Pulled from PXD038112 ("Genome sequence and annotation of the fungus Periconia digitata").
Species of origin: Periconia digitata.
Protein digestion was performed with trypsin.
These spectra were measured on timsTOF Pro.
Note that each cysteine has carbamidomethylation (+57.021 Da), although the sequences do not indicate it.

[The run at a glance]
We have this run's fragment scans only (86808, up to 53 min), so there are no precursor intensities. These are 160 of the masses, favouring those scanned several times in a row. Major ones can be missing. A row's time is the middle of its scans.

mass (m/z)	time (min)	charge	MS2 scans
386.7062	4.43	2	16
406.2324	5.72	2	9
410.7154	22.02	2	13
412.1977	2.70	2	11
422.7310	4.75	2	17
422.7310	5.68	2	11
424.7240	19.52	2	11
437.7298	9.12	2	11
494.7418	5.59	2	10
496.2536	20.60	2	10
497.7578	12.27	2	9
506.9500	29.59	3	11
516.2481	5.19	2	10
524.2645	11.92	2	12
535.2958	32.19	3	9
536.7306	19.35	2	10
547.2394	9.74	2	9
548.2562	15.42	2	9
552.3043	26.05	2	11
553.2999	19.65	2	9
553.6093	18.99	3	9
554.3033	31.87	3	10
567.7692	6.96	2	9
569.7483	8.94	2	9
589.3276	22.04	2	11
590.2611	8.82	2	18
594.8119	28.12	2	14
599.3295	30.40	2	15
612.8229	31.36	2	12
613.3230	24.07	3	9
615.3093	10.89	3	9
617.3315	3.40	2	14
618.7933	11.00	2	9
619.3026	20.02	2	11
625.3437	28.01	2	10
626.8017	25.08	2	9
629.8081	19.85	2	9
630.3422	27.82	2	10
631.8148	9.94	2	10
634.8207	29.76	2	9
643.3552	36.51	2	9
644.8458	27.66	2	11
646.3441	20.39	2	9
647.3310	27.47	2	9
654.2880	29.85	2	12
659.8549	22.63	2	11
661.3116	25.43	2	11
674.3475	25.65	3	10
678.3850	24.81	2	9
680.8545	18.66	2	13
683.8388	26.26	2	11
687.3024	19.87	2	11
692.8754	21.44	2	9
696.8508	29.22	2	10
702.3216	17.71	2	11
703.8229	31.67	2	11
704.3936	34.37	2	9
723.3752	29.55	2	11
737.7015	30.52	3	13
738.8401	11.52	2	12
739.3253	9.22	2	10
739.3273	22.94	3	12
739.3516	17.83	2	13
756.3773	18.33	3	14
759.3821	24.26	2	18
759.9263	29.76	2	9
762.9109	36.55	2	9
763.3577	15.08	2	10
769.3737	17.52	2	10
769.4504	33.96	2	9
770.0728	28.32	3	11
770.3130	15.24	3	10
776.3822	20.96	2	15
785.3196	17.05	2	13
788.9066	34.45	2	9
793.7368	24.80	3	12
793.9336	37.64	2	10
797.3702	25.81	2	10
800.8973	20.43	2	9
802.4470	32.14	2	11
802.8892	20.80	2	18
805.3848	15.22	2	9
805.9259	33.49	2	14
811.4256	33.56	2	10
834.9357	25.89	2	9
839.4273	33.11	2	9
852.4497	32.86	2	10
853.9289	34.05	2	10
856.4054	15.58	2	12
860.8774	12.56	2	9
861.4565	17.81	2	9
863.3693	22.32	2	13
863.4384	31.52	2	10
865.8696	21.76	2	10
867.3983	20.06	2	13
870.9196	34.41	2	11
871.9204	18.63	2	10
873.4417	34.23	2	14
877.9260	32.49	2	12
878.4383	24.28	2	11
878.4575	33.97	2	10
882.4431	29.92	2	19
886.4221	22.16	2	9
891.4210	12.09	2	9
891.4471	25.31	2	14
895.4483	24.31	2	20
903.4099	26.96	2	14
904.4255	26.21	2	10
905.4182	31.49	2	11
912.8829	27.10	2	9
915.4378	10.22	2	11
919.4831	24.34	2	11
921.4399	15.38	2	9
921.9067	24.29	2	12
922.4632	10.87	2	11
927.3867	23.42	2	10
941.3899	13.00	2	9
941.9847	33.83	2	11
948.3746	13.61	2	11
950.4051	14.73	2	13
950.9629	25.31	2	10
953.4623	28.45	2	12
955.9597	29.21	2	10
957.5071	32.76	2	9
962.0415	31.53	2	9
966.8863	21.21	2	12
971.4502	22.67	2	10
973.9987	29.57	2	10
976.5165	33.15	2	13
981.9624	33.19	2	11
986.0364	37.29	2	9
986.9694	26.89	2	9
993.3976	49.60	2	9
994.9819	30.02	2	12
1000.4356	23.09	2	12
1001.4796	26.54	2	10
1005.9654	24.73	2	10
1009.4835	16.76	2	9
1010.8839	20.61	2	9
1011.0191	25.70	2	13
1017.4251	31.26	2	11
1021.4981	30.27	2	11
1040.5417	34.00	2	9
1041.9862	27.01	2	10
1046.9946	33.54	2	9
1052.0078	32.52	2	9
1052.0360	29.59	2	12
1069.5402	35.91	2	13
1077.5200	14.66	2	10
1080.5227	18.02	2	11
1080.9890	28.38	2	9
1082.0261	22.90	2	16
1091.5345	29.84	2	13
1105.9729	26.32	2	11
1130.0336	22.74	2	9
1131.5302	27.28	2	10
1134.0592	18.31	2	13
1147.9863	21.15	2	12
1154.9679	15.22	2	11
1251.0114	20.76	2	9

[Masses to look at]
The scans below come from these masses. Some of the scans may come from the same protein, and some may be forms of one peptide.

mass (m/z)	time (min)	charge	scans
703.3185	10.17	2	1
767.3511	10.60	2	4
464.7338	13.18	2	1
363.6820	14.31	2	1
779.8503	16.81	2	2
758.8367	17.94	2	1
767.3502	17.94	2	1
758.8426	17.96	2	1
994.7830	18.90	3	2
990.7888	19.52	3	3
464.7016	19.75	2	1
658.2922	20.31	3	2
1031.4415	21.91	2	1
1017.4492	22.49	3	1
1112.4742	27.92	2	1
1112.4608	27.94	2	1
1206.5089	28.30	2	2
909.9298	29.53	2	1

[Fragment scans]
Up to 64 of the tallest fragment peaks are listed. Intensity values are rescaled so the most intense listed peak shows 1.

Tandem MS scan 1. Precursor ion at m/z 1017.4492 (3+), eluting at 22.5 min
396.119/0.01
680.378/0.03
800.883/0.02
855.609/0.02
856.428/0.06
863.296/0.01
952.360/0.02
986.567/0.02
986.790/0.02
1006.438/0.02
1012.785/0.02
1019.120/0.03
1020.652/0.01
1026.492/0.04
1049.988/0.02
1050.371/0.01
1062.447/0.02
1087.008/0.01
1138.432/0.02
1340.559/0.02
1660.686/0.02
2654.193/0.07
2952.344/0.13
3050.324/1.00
Assignment: S(ph)VEPTESAADADAKPTSDGDVAPTDAPVEK (about even, 50%) / SVEPTES(ph)AADADAKPTSDGDVAPTDAPVEK (less likely, 5%)
Localization is not certain.
Protein: PWWP domain-containing protein (PDIGIT_LOCUS2100, A0A9W4U6I9), if the peptide is right
Interpreted peaks (first sequence):
396.119/0.01 (b3)
680.378/0.03 (n/a)
800.883/0.02 (n/a)
855.609/0.02 (n/a)
856.428/0.06 (y8)
863.296/0.01 (n/a)
952.360/0.02 (b9)
986.567/0.02 (n/a)
986.790/0.02 (n/a)
1006.438/0.02 (n/a)
1012.785/0.02 (n/a)
1019.120/0.03 (n/a)
1020.652/0.01 (n/a)
1026.492/0.04 (n/a)
1049.988/0.02 (y21²⁺)
1050.371/0.01 (n/a)
1062.447/0.02 (b21²⁺)
1087.008/0.01 (n/a)
1138.432/0.02 (b11)
1340.559/0.02 (n/a)
1660.686/0.02 (n/a)
2654.193/0.07 (n/a)
2952.344/0.13 (n/a)
3050.324/1.00 (precursor)

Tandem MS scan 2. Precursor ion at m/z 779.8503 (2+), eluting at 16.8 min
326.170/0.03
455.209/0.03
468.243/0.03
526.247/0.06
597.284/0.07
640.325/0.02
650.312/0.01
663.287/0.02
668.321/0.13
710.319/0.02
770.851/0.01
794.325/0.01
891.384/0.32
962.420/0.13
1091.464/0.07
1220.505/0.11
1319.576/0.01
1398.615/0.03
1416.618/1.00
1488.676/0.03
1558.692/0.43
Assignment: AAPVEEAPMTEEER (almost certain, 99%)
Protein: PWWP domain-containing protein (PDIGIT_LOCUS2100, A0A9W4U6I9)
Interpreted peaks:
326.170/0.03 (internal PVE)
455.209/0.03 (internal PVEE)
468.243/0.03 (b5)
526.247/0.06 (internal PVEEA)
597.284/0.07 (b6)
640.325/0.02 (a7)
650.312/0.01 (b7-H2O)
663.287/0.02 (y5)
668.321/0.13 (b7)
710.319/0.02 (n/a)
770.851/0.01 (precursor-H2O²⁺)
794.325/0.01 (y6)
891.384/0.32 (y7)
962.420/0.13 (y8)
1091.464/0.07 (y9)
1220.505/0.11 (y10)
1319.576/0.01 (y11)
1398.615/0.03 (y12-H2O)
1416.618/1.00 (y12)
1488.676/0.03 (n/a)
1558.692/0.43 (precursor)

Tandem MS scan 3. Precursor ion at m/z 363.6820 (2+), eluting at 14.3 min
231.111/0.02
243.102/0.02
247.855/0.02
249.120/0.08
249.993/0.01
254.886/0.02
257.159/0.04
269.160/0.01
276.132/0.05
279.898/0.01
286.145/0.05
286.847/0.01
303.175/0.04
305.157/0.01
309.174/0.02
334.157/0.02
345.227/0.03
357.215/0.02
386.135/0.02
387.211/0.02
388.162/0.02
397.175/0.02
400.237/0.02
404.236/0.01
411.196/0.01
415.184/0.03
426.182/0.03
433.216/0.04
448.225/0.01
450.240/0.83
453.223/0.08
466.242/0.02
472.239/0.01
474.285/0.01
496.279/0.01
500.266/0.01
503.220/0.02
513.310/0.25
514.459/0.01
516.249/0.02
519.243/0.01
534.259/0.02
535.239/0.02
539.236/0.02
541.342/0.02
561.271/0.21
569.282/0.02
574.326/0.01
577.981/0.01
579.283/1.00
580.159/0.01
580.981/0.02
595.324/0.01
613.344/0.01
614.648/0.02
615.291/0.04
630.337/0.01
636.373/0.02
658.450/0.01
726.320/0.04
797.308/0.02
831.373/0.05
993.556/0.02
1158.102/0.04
Assignment: not identified

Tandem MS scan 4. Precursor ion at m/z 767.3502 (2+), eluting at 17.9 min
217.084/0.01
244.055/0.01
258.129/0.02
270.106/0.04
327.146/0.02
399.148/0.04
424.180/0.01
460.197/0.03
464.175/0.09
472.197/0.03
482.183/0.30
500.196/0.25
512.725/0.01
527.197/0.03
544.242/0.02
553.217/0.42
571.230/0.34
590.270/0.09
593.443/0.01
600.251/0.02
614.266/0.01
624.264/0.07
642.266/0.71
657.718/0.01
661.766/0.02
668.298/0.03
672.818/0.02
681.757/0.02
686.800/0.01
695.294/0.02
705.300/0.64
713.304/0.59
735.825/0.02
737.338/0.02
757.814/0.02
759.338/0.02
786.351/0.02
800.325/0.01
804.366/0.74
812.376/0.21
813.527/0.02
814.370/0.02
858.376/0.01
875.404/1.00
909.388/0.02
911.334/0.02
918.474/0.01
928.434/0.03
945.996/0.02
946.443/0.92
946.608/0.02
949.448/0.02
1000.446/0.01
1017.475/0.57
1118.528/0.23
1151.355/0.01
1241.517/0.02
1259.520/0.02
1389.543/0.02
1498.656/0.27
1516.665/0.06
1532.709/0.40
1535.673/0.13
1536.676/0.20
Assignment: QASETAAAVDDQAEK (almost certain, 99%)
Protein: PWWP domain-containing protein (PDIGIT_LOCUS2100, A0A9W4U6I9)
Interpreted peaks:
217.084/0.01 (n/a)
244.055/0.01 (n/a)
258.129/0.02 (n/a)
270.106/0.04 (b3-NH3)
327.146/0.02 (n/a)
399.148/0.04 (b4-NH3)
424.180/0.01 (n/a)
460.197/0.03 (n/a)
464.175/0.09 (n/a)
472.197/0.03 (n/a)
482.183/0.30 (n/a)
500.196/0.25 (b5-NH3)
512.725/0.01 (n/a)
527.197/0.03 (n/a)
544.242/0.02 (n/a)
553.217/0.42 (n/a)
571.230/0.34 (b6-NH3)
590.270/0.09 (y5)
593.443/0.01 (n/a)
600.251/0.02 (n/a)
614.266/0.01 (n/a)
624.264/0.07 (n/a)
642.266/0.71 (b7-NH3)
657.718/0.01 (n/a)
661.766/0.02 (n/a)
668.298/0.03 (n/a)
672.818/0.02 (n/a)
681.757/0.02 (n/a)
686.800/0.01 (n/a)
695.294/0.02 (n/a)
705.300/0.64 (y6)
713.304/0.59 (b8-NH3)
735.825/0.02 (n/a)
737.338/0.02 (n/a)
757.814/0.02 (n/a)
759.338/0.02 (n/a)
786.351/0.02 (y7-H2O)
800.325/0.01 (n/a)
804.366/0.74 (y7)
812.376/0.21 (b9-NH3)
813.527/0.02 (n/a)
814.370/0.02 (n/a)
858.376/0.01 (y8-NH3)
875.404/1.00 (y8)
909.388/0.02 (n/a)
911.334/0.02 (n/a)
918.474/0.01 (n/a)
928.434/0.03 (y9-H2O)
945.996/0.02 (n/a)
946.443/0.92 (y9)
946.608/0.02 (n/a)
949.448/0.02 (n/a)
1000.446/0.01 (y10-NH3)
1017.475/0.57 (y10)
1118.528/0.23 (y11)
1151.355/0.01 (n/a)
1241.517/0.02 (b13-NH3)
1259.520/0.02 (n/a)
1389.543/0.02 (n/a)
1498.656/0.27 (n/a)
1516.665/0.06 (n/a)
1532.709/0.40 (n/a)
1535.673/0.13 (n/a)
1536.676/0.20 (n/a)

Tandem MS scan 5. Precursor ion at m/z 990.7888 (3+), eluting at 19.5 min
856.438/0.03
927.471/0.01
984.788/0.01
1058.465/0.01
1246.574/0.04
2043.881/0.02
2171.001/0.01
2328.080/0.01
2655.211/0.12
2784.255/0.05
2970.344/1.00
Assignment: SVEPTESAADADAKPTSDGDVAPTDAPVEK (about even, 60%)
Protein: PWWP domain-containing protein (PDIGIT_LOCUS2100, A0A9W4U6I9), if the peptide is right
Interpreted peaks:
856.438/0.03 (y8)
927.471/0.01 (y9)
984.788/0.01 (precursor-H2O³⁺)
1058.465/0.01 (b11)
1246.574/0.04 (n/a)
2043.881/0.02 (b21)
2171.001/0.01 (n/a)
2328.080/0.01 (y24)
2655.211/0.12 (y27)
2784.255/0.05 (y28)
2970.344/1.00 (precursor)

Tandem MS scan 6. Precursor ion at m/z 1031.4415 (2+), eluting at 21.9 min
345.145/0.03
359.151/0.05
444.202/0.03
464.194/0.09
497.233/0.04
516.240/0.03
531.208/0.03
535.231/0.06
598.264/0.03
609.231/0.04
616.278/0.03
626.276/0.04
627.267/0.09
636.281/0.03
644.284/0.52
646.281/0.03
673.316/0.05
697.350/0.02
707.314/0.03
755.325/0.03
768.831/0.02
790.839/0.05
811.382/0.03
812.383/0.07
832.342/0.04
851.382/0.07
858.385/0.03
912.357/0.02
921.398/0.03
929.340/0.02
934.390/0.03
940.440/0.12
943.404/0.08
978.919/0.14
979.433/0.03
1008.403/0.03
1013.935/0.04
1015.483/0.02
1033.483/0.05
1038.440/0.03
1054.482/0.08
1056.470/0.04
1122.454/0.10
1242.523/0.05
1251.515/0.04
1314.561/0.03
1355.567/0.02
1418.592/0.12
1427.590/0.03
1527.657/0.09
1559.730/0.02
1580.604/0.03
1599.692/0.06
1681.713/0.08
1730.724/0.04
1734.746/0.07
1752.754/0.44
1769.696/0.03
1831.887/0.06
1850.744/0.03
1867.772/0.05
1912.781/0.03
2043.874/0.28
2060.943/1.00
Assignment: DQLSAEPAQNGEDATATADAS (highly likely, 90%)
Protein: PWWP domain-containing protein (PDIGIT_LOCUS2100, A0A9W4U6I9)
Interpreted peaks:
345.145/0.03 (y4-H2O)
359.151/0.05 (internal DATA)
444.202/0.03 (b4)
464.194/0.09 (y5)
497.233/0.04 (b5-H2O)
516.240/0.03 (n/a)
531.208/0.03 (n/a)
535.231/0.06 (y6)
598.264/0.03 (n/a)
609.231/0.04 (n/a)
616.278/0.03 (n/a)
626.276/0.04 (b6-H2O)
627.267/0.09 (b6-NH3)
636.281/0.03 (y7)
644.284/0.52 (b6)
646.281/0.03 (n/a)
673.316/0.05 (n/a)
697.350/0.02 (n/a)
707.314/0.03 (y8)
755.325/0.03 (n/a)
768.831/0.02 (n/a)
790.839/0.05 (n/a)
811.382/0.03 (n/a)
812.383/0.07 (b8)
832.342/0.04 (n/a)
851.382/0.07 (n/a)
858.385/0.03 (n/a)
912.357/0.02 (n/a)
921.398/0.03 (n/a)
929.340/0.02 (n/a)
934.390/0.03 (n/a)
940.440/0.12 (b9)
943.404/0.08 (n/a)
978.919/0.14 (n/a)
979.433/0.03 (n/a)
1008.403/0.03 (y11)
1013.935/0.04 (n/a)
1015.483/0.02 (n/a)
1033.483/0.05 (n/a)
1038.440/0.03 (n/a)
1054.482/0.08 (b10)
1056.470/0.04 (n/a)
1122.454/0.10 (y12)
1242.523/0.05 (n/a)
1251.515/0.04 (n/a)
1314.561/0.03 (n/a)
1355.567/0.02 (b13)
1418.592/0.12 (y15)
1427.590/0.03 (n/a)
1527.657/0.09 (b15)
1559.730/0.02 (n/a)
1580.604/0.03 (n/a)
1599.692/0.06 (n/a)
1681.713/0.08 (b17-H2O)
1730.724/0.04 (n/a)
1734.746/0.07 (n/a)
1752.754/0.44 (b18-H2O)
1769.696/0.03 (n/a)
1831.887/0.06 (n/a)
1850.744/0.03 (n/a)
1867.772/0.05 (b19-H2O)
1912.781/0.03 (n/a)
2043.874/0.28 (n/a)
2060.943/1.00 (n/a)

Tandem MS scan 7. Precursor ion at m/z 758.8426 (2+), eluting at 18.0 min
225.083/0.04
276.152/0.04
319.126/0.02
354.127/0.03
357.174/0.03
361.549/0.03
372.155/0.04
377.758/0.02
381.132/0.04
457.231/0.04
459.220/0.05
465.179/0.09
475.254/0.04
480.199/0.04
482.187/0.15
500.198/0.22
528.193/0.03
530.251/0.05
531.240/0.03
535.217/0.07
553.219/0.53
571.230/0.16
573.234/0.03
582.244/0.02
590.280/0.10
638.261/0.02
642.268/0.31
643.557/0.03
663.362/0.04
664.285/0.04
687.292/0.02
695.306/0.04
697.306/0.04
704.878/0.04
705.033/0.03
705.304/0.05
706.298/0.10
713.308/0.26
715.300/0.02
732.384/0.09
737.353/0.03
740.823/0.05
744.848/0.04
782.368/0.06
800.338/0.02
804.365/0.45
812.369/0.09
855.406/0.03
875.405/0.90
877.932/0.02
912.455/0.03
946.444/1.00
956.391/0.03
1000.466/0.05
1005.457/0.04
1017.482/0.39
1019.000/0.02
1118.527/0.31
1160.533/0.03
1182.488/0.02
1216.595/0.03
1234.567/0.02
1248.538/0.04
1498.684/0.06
Against scan 4, this peptide measures about 17.02 Da lighter. Recurring here: that scan's y5, y6, y7, y8, y9, y10 and y11.
Assignment: (pyro)-QASETAAAVDDQAEK (almost certain, 99%)
Protein: PWWP domain-containing protein (PDIGIT_LOCUS2100, A0A9W4U6I9)
Interpreted peaks:
225.083/0.04 (n/a)
276.152/0.04 (y2)
319.126/0.02 (n/a)
354.127/0.03 (n/a)
357.174/0.03 (internal AAVD)
361.549/0.03 (n/a)
372.155/0.04 (n/a)
377.758/0.02 (n/a)
381.132/0.04 (n/a)
457.231/0.04 (n/a)
459.220/0.05 (n/a)
465.179/0.09 (n/a)
475.254/0.04 (y4)
480.199/0.04 (n/a)
482.187/0.15 (b5-H2O)
500.198/0.22 (b5)
528.193/0.03 (n/a)
530.251/0.05 (n/a)
531.240/0.03 (n/a)
535.217/0.07 (n/a)
553.219/0.53 (b6-H2O)
571.230/0.16 (b6)
573.234/0.03 (n/a)
582.244/0.02 (n/a)
590.280/0.10 (y5)
638.261/0.02 (n/a)
642.268/0.31 (b7)
643.557/0.03 (n/a)
663.362/0.04 (n/a)
664.285/0.04 (n/a)
687.292/0.02 (y6-H2O)
695.306/0.04 (b8-H2O)
697.306/0.04 (n/a)
704.878/0.04 (n/a)
705.033/0.03 (n/a)
705.304/0.05 (y6)
706.298/0.10 (n/a)
713.308/0.26 (b8)
715.300/0.02 (n/a)
732.384/0.09 (n/a)
737.353/0.03 (n/a)
740.823/0.05 (n/a)
744.848/0.04 (n/a)
782.368/0.06 (n/a)
800.338/0.02 (n/a)
804.365/0.45 (y7)
812.369/0.09 (b9)
855.406/0.03 (n/a)
875.405/0.90 (y8)
877.932/0.02 (n/a)
912.455/0.03 (n/a)
946.444/1.00 (y9)
956.391/0.03 (n/a)
1000.466/0.05 (y10-NH3)
1005.457/0.04 (n/a)
1017.482/0.39 (y10)
1019.000/0.02 (n/a)
1118.527/0.31 (y11)
1160.533/0.03 (n/a)
1182.488/0.02 (n/a)
1216.595/0.03 (n/a)
1234.567/0.02 (n/a)
1248.538/0.04 (n/a)
1498.684/0.06 (n/a)

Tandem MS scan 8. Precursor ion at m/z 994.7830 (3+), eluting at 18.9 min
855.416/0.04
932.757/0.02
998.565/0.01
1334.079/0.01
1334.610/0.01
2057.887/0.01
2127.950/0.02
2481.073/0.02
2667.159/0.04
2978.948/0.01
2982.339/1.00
Assignment: SVEPTPEESKPAGGDVEMTDAPEQPQEK (about even, 60%)
Protein: PWWP domain-containing protein (PDIGIT_LOCUS2100, A0A9W4U6I9), if the peptide is right
Interpreted peaks:
855.416/0.04 (y7)
932.757/0.02 (y26³⁺)
998.565/0.01 (n/a)
1334.079/0.01 (n/a)
1334.610/0.01 (n/a)
2057.887/0.01 (n/a)
2127.950/0.02 (b21)
2481.073/0.02 (n/a)
2667.159/0.04 (y25)
2978.948/0.01 (n/a)
2982.339/1.00 (precursor)

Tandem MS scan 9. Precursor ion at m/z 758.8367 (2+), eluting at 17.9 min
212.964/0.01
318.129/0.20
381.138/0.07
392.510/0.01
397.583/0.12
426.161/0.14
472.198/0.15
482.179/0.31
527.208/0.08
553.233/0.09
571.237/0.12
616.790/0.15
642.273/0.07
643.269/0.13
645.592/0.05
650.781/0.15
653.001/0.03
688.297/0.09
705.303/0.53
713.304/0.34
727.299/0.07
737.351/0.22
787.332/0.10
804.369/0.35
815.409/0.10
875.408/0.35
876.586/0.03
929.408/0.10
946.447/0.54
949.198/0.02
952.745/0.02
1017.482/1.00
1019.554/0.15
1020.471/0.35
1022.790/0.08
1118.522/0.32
The same precursor as scan 7 and at about the same time. Recurring here: scan 7's b7, b8, y6, y7, y8, y9, y10 and y11.
Assignment: (pyro)-QASETAAAVDDQAEK (highly likely, 90%)
Protein: PWWP domain-containing protein (PDIGIT_LOCUS2100, A0A9W4U6I9)
Interpreted peaks:
212.964/0.01 (n/a)
318.129/0.20 (internal SET)
381.138/0.07 (b4-H2O)
392.510/0.01 (n/a)
397.583/0.12 (n/a)
426.161/0.14 (n/a)
472.198/0.15 (n/a)
482.179/0.31 (b5-H2O)
527.208/0.08 (n/a)
553.233/0.09 (b6-H2O)
571.237/0.12 (b6)
616.790/0.15 (n/a)
642.273/0.07 (b7)
643.269/0.13 (n/a)
645.592/0.05 (n/a)
650.781/0.15 (n/a)
653.001/0.03 (n/a)
688.297/0.09 (n/a)
705.303/0.53 (y6)
713.304/0.34 (b8)
727.299/0.07 (n/a)
737.351/0.22 (n/a)
787.332/0.10 (y7-NH3)
804.369/0.35 (y7)
815.409/0.10 (n/a)
875.408/0.35 (y8)
876.586/0.03 (n/a)
929.408/0.10 (y9-NH3)
946.447/0.54 (y9)
949.198/0.02 (n/a)
952.745/0.02 (n/a)
1017.482/1.00 (y10)
1019.554/0.15 (n/a)
1020.471/0.35 (n/a)
1022.790/0.08 (n/a)
1118.522/0.32 (y11)

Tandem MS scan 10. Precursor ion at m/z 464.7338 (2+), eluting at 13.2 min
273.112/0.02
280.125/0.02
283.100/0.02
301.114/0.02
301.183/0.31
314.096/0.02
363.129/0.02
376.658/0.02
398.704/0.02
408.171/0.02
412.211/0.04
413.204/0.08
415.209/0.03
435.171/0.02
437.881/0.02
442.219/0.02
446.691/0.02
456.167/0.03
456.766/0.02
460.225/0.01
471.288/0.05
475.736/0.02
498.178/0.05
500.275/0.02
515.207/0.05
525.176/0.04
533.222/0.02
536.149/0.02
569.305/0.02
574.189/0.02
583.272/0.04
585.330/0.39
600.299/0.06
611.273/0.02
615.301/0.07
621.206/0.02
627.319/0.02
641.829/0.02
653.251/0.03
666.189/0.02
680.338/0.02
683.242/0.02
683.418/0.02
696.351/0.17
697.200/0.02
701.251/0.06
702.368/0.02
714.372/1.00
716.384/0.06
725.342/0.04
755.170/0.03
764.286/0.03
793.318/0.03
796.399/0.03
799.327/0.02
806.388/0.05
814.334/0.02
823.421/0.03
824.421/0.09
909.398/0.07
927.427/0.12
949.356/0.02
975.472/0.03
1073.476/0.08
Assignment: DVENGLPGK (almost certain, 99%)
Protein: PWWP domain-containing protein (PDIGIT_LOCUS2100, A0A9W4U6I9)
Interpreted peaks:
273.112/0.02 (n/a)
280.125/0.02 (n/a)
283.100/0.02 (internal ENG-H2O)
301.114/0.02 (internal ENG)
301.183/0.31 (y3)
314.096/0.02 (n/a)
363.129/0.02 (n/a)
376.658/0.02 (n/a)
398.704/0.02 (n/a)
408.171/0.02 (n/a)
412.211/0.04 (n/a)
413.204/0.08 (n/a)
415.209/0.03 (n/a)
435.171/0.02 (n/a)
437.881/0.02 (n/a)
442.219/0.02 (n/a)
446.691/0.02 (n/a)
456.167/0.03 (n/a)
456.766/0.02 (n/a)
460.225/0.01 (n/a)
471.288/0.05 (y5)
475.736/0.02 (n/a)
498.178/0.05 (b5-NH3)
500.275/0.02 (n/a)
515.207/0.05 (b5)
525.176/0.04 (n/a)
533.222/0.02 (n/a)
536.149/0.02 (n/a)
569.305/0.02 (n/a)
574.189/0.02 (n/a)
583.272/0.04 (n/a)
585.330/0.39 (y6)
600.299/0.06 (n/a)
611.273/0.02 (n/a)
615.301/0.07 (n/a)
621.206/0.02 (n/a)
627.319/0.02 (n/a)
641.829/0.02 (n/a)
653.251/0.03 (n/a)
666.189/0.02 (n/a)
680.338/0.02 (n/a)
683.242/0.02 (n/a)
683.418/0.02 (n/a)
696.351/0.17 (n/a)
697.200/0.02 (n/a)
701.251/0.06 (n/a)
702.368/0.02 (n/a)
714.372/1.00 (y7)
716.384/0.06 (n/a)
725.342/0.04 (b7)
755.170/0.03 (n/a)
764.286/0.03 (n/a)
793.318/0.03 (n/a)
796.399/0.03 (n/a)
799.327/0.02 (n/a)
806.388/0.05 (n/a)
814.334/0.02 (n/a)
823.421/0.03 (n/a)
824.421/0.09 (n/a)
909.398/0.07 (n/a)
927.427/0.12 (n/a)
949.356/0.02 (n/a)
975.472/0.03 (n/a)
1073.476/0.08 (n/a)

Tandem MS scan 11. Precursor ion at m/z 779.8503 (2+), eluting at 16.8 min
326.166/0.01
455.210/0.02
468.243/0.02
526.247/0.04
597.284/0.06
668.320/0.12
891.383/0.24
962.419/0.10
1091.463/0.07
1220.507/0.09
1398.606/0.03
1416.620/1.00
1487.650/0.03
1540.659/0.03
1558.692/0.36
The same precursor as scan 2 and at about the same time. Recurring here: that scan's b5, b6, b7, y7, y8, y9, y10 and y12.
Assignment: AAPVEEAPMTEEER (highly likely, 90%)
Protein: PWWP domain-containing protein (PDIGIT_LOCUS2100, A0A9W4U6I9)
Interpreted peaks:
326.166/0.01 (n/a)
455.210/0.02 (internal PVEE)
468.243/0.02 (b5)
526.247/0.04 (internal PVEEA)
597.284/0.06 (b6)
668.320/0.12 (b7)
891.383/0.24 (y7)
962.419/0.10 (y8)
1091.463/0.07 (y9)
1220.507/0.09 (y10)
1398.606/0.03 (y12-H2O)
1416.620/1.00 (y12)
1487.650/0.03 (y13)
1540.659/0.03 (n/a)
1558.692/0.36 (precursor)

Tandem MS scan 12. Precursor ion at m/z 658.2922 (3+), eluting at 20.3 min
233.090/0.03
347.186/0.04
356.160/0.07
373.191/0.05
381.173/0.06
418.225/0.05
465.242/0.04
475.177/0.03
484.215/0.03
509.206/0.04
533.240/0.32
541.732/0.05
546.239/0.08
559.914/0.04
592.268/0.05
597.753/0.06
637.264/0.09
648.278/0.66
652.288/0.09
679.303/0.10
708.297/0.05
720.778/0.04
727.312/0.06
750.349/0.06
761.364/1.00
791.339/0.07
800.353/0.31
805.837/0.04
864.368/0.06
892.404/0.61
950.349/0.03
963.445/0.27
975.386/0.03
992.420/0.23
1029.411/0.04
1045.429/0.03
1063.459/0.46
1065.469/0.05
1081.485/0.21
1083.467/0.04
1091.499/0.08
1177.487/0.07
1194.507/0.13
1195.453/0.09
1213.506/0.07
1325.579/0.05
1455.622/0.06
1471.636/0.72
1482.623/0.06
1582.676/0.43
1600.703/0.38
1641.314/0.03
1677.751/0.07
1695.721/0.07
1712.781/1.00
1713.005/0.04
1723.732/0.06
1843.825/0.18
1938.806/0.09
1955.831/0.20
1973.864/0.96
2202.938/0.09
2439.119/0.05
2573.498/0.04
Assignment: EMLQNHEQAMIDDAEAK (almost certain, 99%)
Protein: PWWP domain-containing protein (PDIGIT_LOCUS2100, A0A9W4U6I9)
Interpreted peaks:
233.090/0.03 (n/a)
347.186/0.04 (y3)
356.160/0.07 (b3-H2O)
373.191/0.05 (internal MLQ)
381.173/0.06 (n/a)
418.225/0.05 (y4)
465.242/0.04 (n/a)
475.177/0.03 (n/a)
484.215/0.03 (b4-H2O)
509.206/0.04 (internal QNHE)
533.240/0.32 (n/a)
541.732/0.05 (n/a)
546.239/0.08 (n/a)
559.914/0.04 (n/a)
592.268/0.05 (n/a)
597.753/0.06 (b10-H2O²⁺)
637.264/0.09 (n/a)
648.278/0.66 (y6)
652.288/0.09 (precursor-H2O³⁺)
679.303/0.10 (y12²⁺)
708.297/0.05 (n/a)
720.778/0.04 (n/a)
727.312/0.06 (y13-H2O²⁺)
750.349/0.06 (n/a)
761.364/1.00 (y7)
791.339/0.07 (y14-H2O²⁺)
800.353/0.31 (y14²⁺)
805.837/0.04 (n/a)
864.368/0.06 (b7-H2O)
892.404/0.61 (y8)
950.349/0.03 (n/a)
963.445/0.27 (y9)
975.386/0.03 (n/a)
992.420/0.23 (b8-H2O)
1029.411/0.04 (n/a)
1045.429/0.03 (n/a)
1063.459/0.46 (b9-H2O)
1065.469/0.05 (n/a)
1081.485/0.21 (b9)
1083.467/0.04 (n/a)
1091.499/0.08 (y10)
1177.487/0.07 (n/a)
1194.507/0.13 (b10-H2O)
1195.453/0.09 (n/a)
1213.506/0.07 (n/a)
1325.579/0.05 (b11)
1455.622/0.06 (n/a)
1471.636/0.72 (y13)
1482.623/0.06 (n/a)
1582.676/0.43 (y14-NH3)
1600.703/0.38 (n/a)
1641.314/0.03 (n/a)
1677.751/0.07 (n/a)
1695.721/0.07 (n/a)
1712.781/1.00 (y15)
1713.005/0.04 (n/a)
1723.732/0.06 (n/a)
1843.825/0.18 (y16)
1938.806/0.09 (n/a)
1955.831/0.20 (n/a)
1973.864/0.96 (n/a)
2202.938/0.09 (n/a)
2439.119/0.05 (n/a)
2573.498/0.04 (n/a)

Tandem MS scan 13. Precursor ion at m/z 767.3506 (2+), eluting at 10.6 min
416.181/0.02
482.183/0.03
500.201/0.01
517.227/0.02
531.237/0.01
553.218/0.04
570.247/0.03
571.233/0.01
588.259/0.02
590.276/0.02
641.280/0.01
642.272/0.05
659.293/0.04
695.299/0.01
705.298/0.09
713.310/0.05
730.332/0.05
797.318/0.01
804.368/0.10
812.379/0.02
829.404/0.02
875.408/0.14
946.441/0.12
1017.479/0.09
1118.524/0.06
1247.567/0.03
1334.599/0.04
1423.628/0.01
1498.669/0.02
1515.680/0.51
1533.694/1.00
The same precursor as scan 4, but 7 min earlier. Shared peaks include scan 4's y5, y6, y7, y8, y9, y10 and y11.
Assignment: QASETAAAVDDQAEK (almost certain, 99%)
Protein: PWWP domain-containing protein (PDIGIT_LOCUS2100, A0A9W4U6I9)
Interpreted peaks:
416.181/0.02 (n/a)
482.183/0.03 (n/a)
500.201/0.01 (b5-NH3)
517.227/0.02 (b5)
531.237/0.01 (n/a)
553.218/0.04 (n/a)
570.247/0.03 (b6-H2O)
571.233/0.01 (b6-NH3)
588.259/0.02 (b6)
590.276/0.02 (y5)
641.280/0.01 (b7-H2O)
642.272/0.05 (b7-NH3)
659.293/0.04 (b7)
695.299/0.01 (n/a)
705.298/0.09 (y6)
713.310/0.05 (b8-NH3)
730.332/0.05 (b8)
797.318/0.01 (n/a)
804.368/0.10 (y7)
812.379/0.02 (b9-NH3)
829.404/0.02 (b9)
875.408/0.14 (y8)
946.441/0.12 (y9)
1017.479/0.09 (y10)
1118.524/0.06 (y11)
1247.567/0.03 (y12)
1334.599/0.04 (y13)
1423.628/0.01 (n/a)
1498.669/0.02 (n/a)
1515.680/0.51 (n/a)
1533.694/1.00 (precursor)

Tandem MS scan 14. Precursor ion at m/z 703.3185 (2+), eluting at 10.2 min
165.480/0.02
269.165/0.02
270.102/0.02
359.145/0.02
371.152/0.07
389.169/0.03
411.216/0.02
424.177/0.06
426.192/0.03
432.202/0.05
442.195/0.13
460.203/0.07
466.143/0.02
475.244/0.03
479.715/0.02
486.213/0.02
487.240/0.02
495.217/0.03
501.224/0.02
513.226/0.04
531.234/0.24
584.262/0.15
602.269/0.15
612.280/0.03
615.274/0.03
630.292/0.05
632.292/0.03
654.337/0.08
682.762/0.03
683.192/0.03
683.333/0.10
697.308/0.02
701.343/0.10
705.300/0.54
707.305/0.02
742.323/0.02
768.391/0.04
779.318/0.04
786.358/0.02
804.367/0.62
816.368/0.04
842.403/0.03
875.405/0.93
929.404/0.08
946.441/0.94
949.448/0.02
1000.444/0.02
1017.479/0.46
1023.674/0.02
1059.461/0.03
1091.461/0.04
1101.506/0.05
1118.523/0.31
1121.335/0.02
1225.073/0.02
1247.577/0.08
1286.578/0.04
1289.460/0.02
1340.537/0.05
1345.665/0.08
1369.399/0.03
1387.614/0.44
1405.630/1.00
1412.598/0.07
Against scan 4, the neutral mass is about 128.06 Da lighter. Recurring here: scan 4's y6, y7, y8, y9, y10 and y11.
Assignment: ASETAAAVDDQAEK (almost certain, 99%)
Protein: PWWP domain-containing protein (PDIGIT_LOCUS2100, A0A9W4U6I9)
Interpreted peaks:
165.480/0.02 (n/a)
269.165/0.02 (n/a)
270.102/0.02 (n/a)
359.145/0.02 (n/a)
371.152/0.07 (b4-H2O)
389.169/0.03 (b4)
411.216/0.02 (n/a)
424.177/0.06 (n/a)
426.192/0.03 (n/a)
432.202/0.05 (n/a)
442.195/0.13 (b5-H2O)
460.203/0.07 (b5)
466.143/0.02 (n/a)
475.244/0.03 (y4)
479.715/0.02 (n/a)
486.213/0.02 (n/a)
487.240/0.02 (n/a)
495.217/0.03 (n/a)
501.224/0.02 (n/a)
513.226/0.04 (b6-H2O)
531.234/0.24 (b6)
584.262/0.15 (b7-H2O)
602.269/0.15 (b7)
612.280/0.03 (n/a)
615.274/0.03 (y12-H2O²⁺)
630.292/0.05 (n/a)
632.292/0.03 (n/a)
654.337/0.08 (n/a)
682.762/0.03 (n/a)
683.192/0.03 (n/a)
683.333/0.10 (b8-H2O)
697.308/0.02 (n/a)
701.343/0.10 (b8)
705.300/0.54 (y6)
707.305/0.02 (n/a)
742.323/0.02 (n/a)
768.391/0.04 (n/a)
779.318/0.04 (n/a)
786.358/0.02 (y7-H2O)
804.367/0.62 (y7)
816.368/0.04 (b9)
842.403/0.03 (n/a)
875.405/0.93 (y8)
929.404/0.08 (y9-NH3)
946.441/0.94 (y9)
949.448/0.02 (n/a)
1000.444/0.02 (y10-NH3)
1017.479/0.46 (y10)
1023.674/0.02 (n/a)
1059.461/0.03 (b11)
1091.461/0.04 (n/a)
1101.506/0.05 (y11-NH3)
1118.523/0.31 (y11)
1121.335/0.02 (n/a)
1225.073/0.02 (n/a)
1247.577/0.08 (y12)
1286.578/0.04 (n/a)
1289.460/0.02 (n/a)
1340.537/0.05 (n/a)
1345.665/0.08 (n/a)
1369.399/0.03 (n/a)
1387.614/0.44 (n/a)
1405.630/1.00 (precursor)
1412.598/0.07 (n/a)

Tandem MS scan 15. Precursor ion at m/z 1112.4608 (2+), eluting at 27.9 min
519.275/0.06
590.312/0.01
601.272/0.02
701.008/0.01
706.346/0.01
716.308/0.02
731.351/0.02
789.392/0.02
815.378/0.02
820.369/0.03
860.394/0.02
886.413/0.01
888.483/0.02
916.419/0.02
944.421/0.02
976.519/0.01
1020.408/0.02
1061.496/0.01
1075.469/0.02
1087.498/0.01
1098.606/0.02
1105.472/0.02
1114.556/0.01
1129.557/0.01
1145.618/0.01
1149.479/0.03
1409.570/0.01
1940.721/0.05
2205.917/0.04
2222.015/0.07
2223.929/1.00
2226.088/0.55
Assignment: AIVDSDDVEMDDVDDAPTSSK (highly likely, 90%)
Protein: PWWP domain-containing protein (PDIGIT_LOCUS2100, A0A9W4U6I9)
Interpreted peaks:
519.275/0.06 (y5)
590.312/0.01 (y6)
601.272/0.02 (b6)
701.008/0.01 (n/a)
706.346/0.01 (n/a)
716.308/0.02 (b7)
731.351/0.02 (n/a)
789.392/0.02 (n/a)
815.378/0.02 (b8)
820.369/0.03 (y8)
860.394/0.02 (n/a)
886.413/0.01 (n/a)
888.483/0.02 (n/a)
916.419/0.02 (a9)
944.421/0.02 (b9)
976.519/0.01 (n/a)
1020.408/0.02 (y19²⁺)
1061.496/0.01 (n/a)
1075.469/0.02 (b10)
1087.498/0.01 (n/a)
1098.606/0.02 (n/a)
1105.472/0.02 (n/a)
1114.556/0.01 (n/a)
1129.557/0.01 (n/a)
1145.618/0.01 (n/a)
1149.479/0.03 (y11)
1409.570/0.01 (y13)
1940.721/0.05 (y18)
2205.917/0.04 (n/a)
2222.015/0.07 (n/a)
2223.929/1.00 (precursor)
2226.088/0.55 (n/a)

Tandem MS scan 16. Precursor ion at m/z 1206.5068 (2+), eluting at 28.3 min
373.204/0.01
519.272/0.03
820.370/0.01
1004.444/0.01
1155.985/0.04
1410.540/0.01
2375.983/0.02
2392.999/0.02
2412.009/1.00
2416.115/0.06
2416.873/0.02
Assignment: STAIVDSDDVEMDDVDDAPTSSK (about even, 60%)
Protein: PWWP domain-containing protein (PDIGIT_LOCUS2100, A0A9W4U6I9), if the peptide is right
Interpreted peaks:
373.204/0.01 (b4)
519.272/0.03 (y5)
820.370/0.01 (y8)
1004.444/0.01 (n/a)
1155.985/0.04 (n/a)
1410.540/0.01 (n/a)
2375.983/0.02 (n/a)
2392.999/0.02 (n/a)
2412.009/1.00 (precursor)
2416.115/0.06 (n/a)
2416.873/0.02 (n/a)

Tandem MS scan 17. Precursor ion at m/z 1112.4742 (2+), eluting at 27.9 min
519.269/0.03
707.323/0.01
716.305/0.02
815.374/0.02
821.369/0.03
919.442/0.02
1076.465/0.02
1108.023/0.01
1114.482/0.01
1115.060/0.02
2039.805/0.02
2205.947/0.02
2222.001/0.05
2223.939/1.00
The same precursor as scan 15 and at about the same time. The peaks in common include that scan's b7, b8 and y5.
Assignment: AIVDSDDVEMDDVDDAPTSSK (highly likely, 90%)
Protein: PWWP domain-containing protein (PDIGIT_LOCUS2100, A0A9W4U6I9)
Interpreted peaks:
519.269/0.03 (y5)
707.323/0.01 (n/a)
716.305/0.02 (b7)
815.374/0.02 (b8)
821.369/0.03 (n/a)
919.442/0.02 (y9)
1076.465/0.02 (n/a)
1108.023/0.01 (n/a)
1114.482/0.01 (n/a)
1115.060/0.02 (n/a)
2039.805/0.02 (y19)
2205.947/0.02 (n/a)
2222.001/0.05 (n/a)
2223.939/1.00 (precursor)

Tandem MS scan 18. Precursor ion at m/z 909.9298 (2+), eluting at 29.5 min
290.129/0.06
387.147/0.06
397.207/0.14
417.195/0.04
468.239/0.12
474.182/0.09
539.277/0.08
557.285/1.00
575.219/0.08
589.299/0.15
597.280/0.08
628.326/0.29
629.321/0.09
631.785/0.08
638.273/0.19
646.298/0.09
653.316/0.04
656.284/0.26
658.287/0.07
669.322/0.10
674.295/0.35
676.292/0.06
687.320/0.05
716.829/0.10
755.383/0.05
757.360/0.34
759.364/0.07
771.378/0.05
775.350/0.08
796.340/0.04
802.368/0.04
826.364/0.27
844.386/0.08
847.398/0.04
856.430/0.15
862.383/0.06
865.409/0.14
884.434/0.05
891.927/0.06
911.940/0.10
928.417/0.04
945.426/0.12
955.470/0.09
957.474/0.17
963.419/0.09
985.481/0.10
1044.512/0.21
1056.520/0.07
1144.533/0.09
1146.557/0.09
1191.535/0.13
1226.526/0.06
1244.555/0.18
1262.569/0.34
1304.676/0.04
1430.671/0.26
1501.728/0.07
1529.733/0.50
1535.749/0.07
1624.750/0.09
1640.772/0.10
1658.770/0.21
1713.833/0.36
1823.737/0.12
Assignment: AEADSTVTSTVEAPAVEAA (almost certain, 99%)
Protein: PWWP domain-containing protein (PDIGIT_LOCUS2100, A0A9W4U6I9)
Interpreted peaks:
290.129/0.06 (y3)
387.147/0.06 (b4)
397.207/0.14 (internal VEAP)
417.195/0.04 (internal STVE)
468.239/0.12 (internal PAVEA)
474.182/0.09 (b5)
539.277/0.08 (y6-H2O)
557.285/1.00 (y6)
575.219/0.08 (b6)
589.299/0.15 (n/a)
597.280/0.08 (n/a)
628.326/0.29 (y7)
629.321/0.09 (n/a)
631.785/0.08 (n/a)
638.273/0.19 (n/a)
646.298/0.09 (a7)
653.316/0.04 (n/a)
656.284/0.26 (b7-H2O)
658.287/0.07 (n/a)
669.322/0.10 (n/a)
674.295/0.35 (b7)
676.292/0.06 (n/a)
687.320/0.05 (n/a)
716.829/0.10 (n/a)
755.383/0.05 (n/a)
757.360/0.34 (y8)
759.364/0.07 (n/a)
771.378/0.05 (n/a)
775.350/0.08 (b8)
796.340/0.04 (n/a)
802.368/0.04 (n/a)
826.364/0.27 (n/a)
844.386/0.08 (n/a)
847.398/0.04 (n/a)
856.430/0.15 (y9)
862.383/0.06 (b9)
865.409/0.14 (n/a)
884.434/0.05 (n/a)
891.927/0.06 (n/a)
911.940/0.10 (n/a)
928.417/0.04 (n/a)
945.426/0.12 (b10-H2O)
955.470/0.09 (n/a)
957.474/0.17 (y10)
963.419/0.09 (b10)
985.481/0.10 (n/a)
1044.512/0.21 (y11)
1056.520/0.07 (n/a)
1144.533/0.09 (n/a)
1146.557/0.09 (n/a)
1191.535/0.13 (b12)
1226.526/0.06 (n/a)
1244.555/0.18 (b13-H2O)
1262.569/0.34 (b13)
1304.676/0.04 (n/a)
1430.671/0.26 (b15)
1501.728/0.07 (a16)
1529.733/0.50 (b16)
1535.749/0.07 (n/a)
1624.750/0.09 (n/a)
1640.772/0.10 (b17-H2O)
1658.770/0.21 (b17)
1713.833/0.36 (n/a)
1823.737/0.12 (n/a)

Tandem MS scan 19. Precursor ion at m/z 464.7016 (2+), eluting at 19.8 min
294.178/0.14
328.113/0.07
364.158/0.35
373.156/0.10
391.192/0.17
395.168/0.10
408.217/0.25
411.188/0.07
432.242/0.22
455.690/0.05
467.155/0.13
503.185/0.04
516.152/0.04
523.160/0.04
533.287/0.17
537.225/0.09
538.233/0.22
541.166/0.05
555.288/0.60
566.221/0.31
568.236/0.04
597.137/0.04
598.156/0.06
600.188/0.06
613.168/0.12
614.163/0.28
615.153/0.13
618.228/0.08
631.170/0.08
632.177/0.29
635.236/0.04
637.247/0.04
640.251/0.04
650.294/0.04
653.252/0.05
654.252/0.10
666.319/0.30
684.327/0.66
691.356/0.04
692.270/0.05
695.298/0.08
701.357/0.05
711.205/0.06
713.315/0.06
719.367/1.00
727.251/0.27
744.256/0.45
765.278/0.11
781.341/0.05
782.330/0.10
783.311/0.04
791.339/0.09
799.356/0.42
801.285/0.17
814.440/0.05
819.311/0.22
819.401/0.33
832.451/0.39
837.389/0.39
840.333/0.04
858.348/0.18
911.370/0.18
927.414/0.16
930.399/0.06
Assignment: EDEFNFK (almost certain, 99%)
Protein: PWWP domain-containing protein (PDIGIT_LOCUS2100, A0A9W4U6I9)
Interpreted peaks:
294.178/0.14 (y2)
328.113/0.07 (n/a)
364.158/0.35 (n/a)
373.156/0.10 (n/a)
391.192/0.17 (y3-NH3)
395.168/0.10 (n/a)
408.217/0.25 (y3)
411.188/0.07 (n/a)
432.242/0.22 (n/a)
455.690/0.05 (precursor-H2O²⁺)
467.155/0.13 (n/a)
503.185/0.04 (n/a)
516.152/0.04 (n/a)
523.160/0.04 (n/a)
533.287/0.17 (n/a)
537.225/0.09 (n/a)
538.233/0.22 (n/a)
541.166/0.05 (n/a)
555.288/0.60 (y4)
566.221/0.31 (n/a)
568.236/0.04 (n/a)
597.137/0.04 (n/a)
598.156/0.06 (n/a)
600.188/0.06 (n/a)
613.168/0.12 (n/a)
614.163/0.28 (n/a)
615.153/0.13 (n/a)
618.228/0.08 (n/a)
631.170/0.08 (n/a)
632.177/0.29 (n/a)
635.236/0.04 (n/a)
637.247/0.04 (n/a)
640.251/0.04 (n/a)
650.294/0.04 (n/a)
653.252/0.05 (n/a)
654.252/0.10 (n/a)
666.319/0.30 (y5-H2O)
684.327/0.66 (y5)
691.356/0.04 (n/a)
692.270/0.05 (n/a)
695.298/0.08 (n/a)
701.357/0.05 (n/a)
711.205/0.06 (n/a)
713.315/0.06 (n/a)
719.367/1.00 (n/a)
727.251/0.27 (n/a)
744.256/0.45 (n/a)
765.278/0.11 (n/a)
781.341/0.05 (y6-H2O)
782.330/0.10 (y6-NH3)
783.311/0.04 (n/a)
791.339/0.09 (n/a)
799.356/0.42 (y6)
801.285/0.17 (n/a)
814.440/0.05 (n/a)
819.311/0.22 (n/a)
819.401/0.33 (n/a)
832.451/0.39 (n/a)
837.389/0.39 (n/a)
840.333/0.04 (n/a)
858.348/0.18 (n/a)
911.370/0.18 (n/a)
927.414/0.16 (n/a)
930.399/0.06 (n/a)

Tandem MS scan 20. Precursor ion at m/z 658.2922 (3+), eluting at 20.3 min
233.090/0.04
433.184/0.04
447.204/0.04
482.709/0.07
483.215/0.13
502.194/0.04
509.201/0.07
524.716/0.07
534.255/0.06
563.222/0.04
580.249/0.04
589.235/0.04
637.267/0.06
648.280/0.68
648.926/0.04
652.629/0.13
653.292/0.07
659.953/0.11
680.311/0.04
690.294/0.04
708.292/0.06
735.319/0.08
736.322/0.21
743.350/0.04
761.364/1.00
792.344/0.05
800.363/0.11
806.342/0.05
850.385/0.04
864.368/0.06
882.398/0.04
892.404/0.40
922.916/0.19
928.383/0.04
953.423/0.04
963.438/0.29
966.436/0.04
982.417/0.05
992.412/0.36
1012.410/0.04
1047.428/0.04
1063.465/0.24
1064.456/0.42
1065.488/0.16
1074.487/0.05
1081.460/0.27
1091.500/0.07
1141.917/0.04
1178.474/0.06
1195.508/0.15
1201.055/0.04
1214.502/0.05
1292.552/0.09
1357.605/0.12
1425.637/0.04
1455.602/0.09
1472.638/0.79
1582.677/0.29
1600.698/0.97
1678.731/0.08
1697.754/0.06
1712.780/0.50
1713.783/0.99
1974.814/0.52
The same precursor as scan 12 and at about the same time. Recurring here: that scan's y6, y7, y8, y9, y10, y14²⁺ and y15.
Assignment: EMLQNHEQAMIDDAEAK (almost certain, 99%)
Protein: PWWP domain-containing protein (PDIGIT_LOCUS2100, A0A9W4U6I9)
Interpreted peaks:
233.090/0.04 (a2)
433.184/0.04 (n/a)
447.204/0.04 (n/a)
482.709/0.07 (n/a)
483.215/0.13 (n/a)
502.194/0.04 (n/a)
509.201/0.07 (n/a)
524.716/0.07 (n/a)
534.255/0.06 (n/a)
563.222/0.04 (n/a)
580.249/0.04 (n/a)
589.235/0.04 (n/a)
637.267/0.06 (n/a)
648.280/0.68 (y6)
648.926/0.04 (n/a)
652.629/0.13 (n/a)
653.292/0.07 (n/a)
659.953/0.11 (n/a)
680.311/0.04 (n/a)
690.294/0.04 (n/a)
708.292/0.06 (n/a)
735.319/0.08 (b6-H2O)
736.322/0.21 (y13²⁺)
743.350/0.04 (y7-H2O)
761.364/1.00 (y7)
792.344/0.05 (n/a)
800.363/0.11 (y14²⁺)
806.342/0.05 (n/a)
850.385/0.04 (n/a)
864.368/0.06 (b7-H2O)
882.398/0.04 (n/a)
892.404/0.40 (y8)
922.916/0.19 (n/a)
928.383/0.04 (n/a)
953.423/0.04 (n/a)
963.438/0.29 (y9)
966.436/0.04 (n/a)
982.417/0.05 (n/a)
992.412/0.36 (b8-H2O)
1012.410/0.04 (n/a)
1047.428/0.04 (n/a)
1063.465/0.24 (b9-H2O)
1064.456/0.42 (n/a)
1065.488/0.16 (n/a)
1074.487/0.05 (n/a)
1081.460/0.27 (b9)
1091.500/0.07 (y10)
1141.917/0.04 (n/a)
1178.474/0.06 (n/a)
1195.508/0.15 (n/a)
1201.055/0.04 (n/a)
1214.502/0.05 (n/a)
1292.552/0.09 (n/a)
1357.605/0.12 (y12)
1425.637/0.04 (n/a)
1455.602/0.09 (n/a)
1472.638/0.79 (n/a)
1582.677/0.29 (y14-NH3)
1600.698/0.97 (n/a)
1678.731/0.08 (n/a)
1697.754/0.06 (n/a)
1712.780/0.50 (y15)
1713.783/0.99 (y15 13C)
1974.814/0.52 (n/a)

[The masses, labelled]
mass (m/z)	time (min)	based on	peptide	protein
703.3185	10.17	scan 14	ASETAAAVDDQAEK	PWWP domain-containing protein (A0A9W4U6I9)
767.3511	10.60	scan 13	QASETAAAVDDQAEK	PWWP domain-containing protein (A0A9W4U6I9)
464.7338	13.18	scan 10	DVENGLPGK	PWWP domain-containing protein (A0A9W4U6I9)
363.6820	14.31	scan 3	unknown	-
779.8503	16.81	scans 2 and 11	AAPVEEAPMTEEER	PWWP domain-containing protein (A0A9W4U6I9)
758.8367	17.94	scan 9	(pyro)-QASETAAAVDDQAEK	PWWP domain-containing protein (A0A9W4U6I9)
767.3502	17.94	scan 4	QASETAAAVDDQAEK	PWWP domain-containing protein (A0A9W4U6I9)
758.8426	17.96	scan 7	(pyro)-QASETAAAVDDQAEK	PWWP domain-containing protein (A0A9W4U6I9)
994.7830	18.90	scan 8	SVEPTPEESKPAGGDVEMTDAPEQPQEK (uncertain)	PWWP domain-containing protein (A0A9W4U6I9), if the peptide is right
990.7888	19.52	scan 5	SVEPTESAADADAKPTSDGDVAPTDAPVEK (uncertain)	PWWP domain-containing protein (A0A9W4U6I9), if the peptide is right
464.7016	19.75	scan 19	EDEFNFK	PWWP domain-containing protein (A0A9W4U6I9)
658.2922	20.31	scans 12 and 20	EMLQNHEQAMIDDAEAK	PWWP domain-containing protein (A0A9W4U6I9)
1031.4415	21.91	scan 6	DQLSAEPAQNGEDATATADAS	PWWP domain-containing protein (A0A9W4U6I9)
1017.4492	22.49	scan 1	S(ph)VEPTESAADADAKPTSDGDVAPTDAPVEK (only a guess)	PWWP domain-containing protein (A0A9W4U6I9), if the peptide is right
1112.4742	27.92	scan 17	AIVDSDDVEMDDVDDAPTSSK	PWWP domain-containing protein (A0A9W4U6I9)
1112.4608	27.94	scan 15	AIVDSDDVEMDDVDDAPTSSK	PWWP domain-containing protein (A0A9W4U6I9)
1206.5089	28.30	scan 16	STAIVDSDDVEMDDVDDAPTSSK (uncertain)	PWWP domain-containing protein (A0A9W4U6I9), if the peptide is right
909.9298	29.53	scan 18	AEADSTVTSTVEAPAVEAA	PWWP domain-containing protein (A0A9W4U6I9)

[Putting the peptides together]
- Scans 2, 4, 6, 7, 9, 10, 11, 12, 13, 14, 15, 17, 18, 19 and 20: 9 peptides of PWWP domain-containing protein (PDIGIT_LOCUS2100, A0A9W4U6I9). These scans cover residues 53-88, 224-232, 255-271, 292-312, 371-384, 457-463 and 548-566 of its 566 residues. Scans 1, 5, 8 and 16 may belong here too.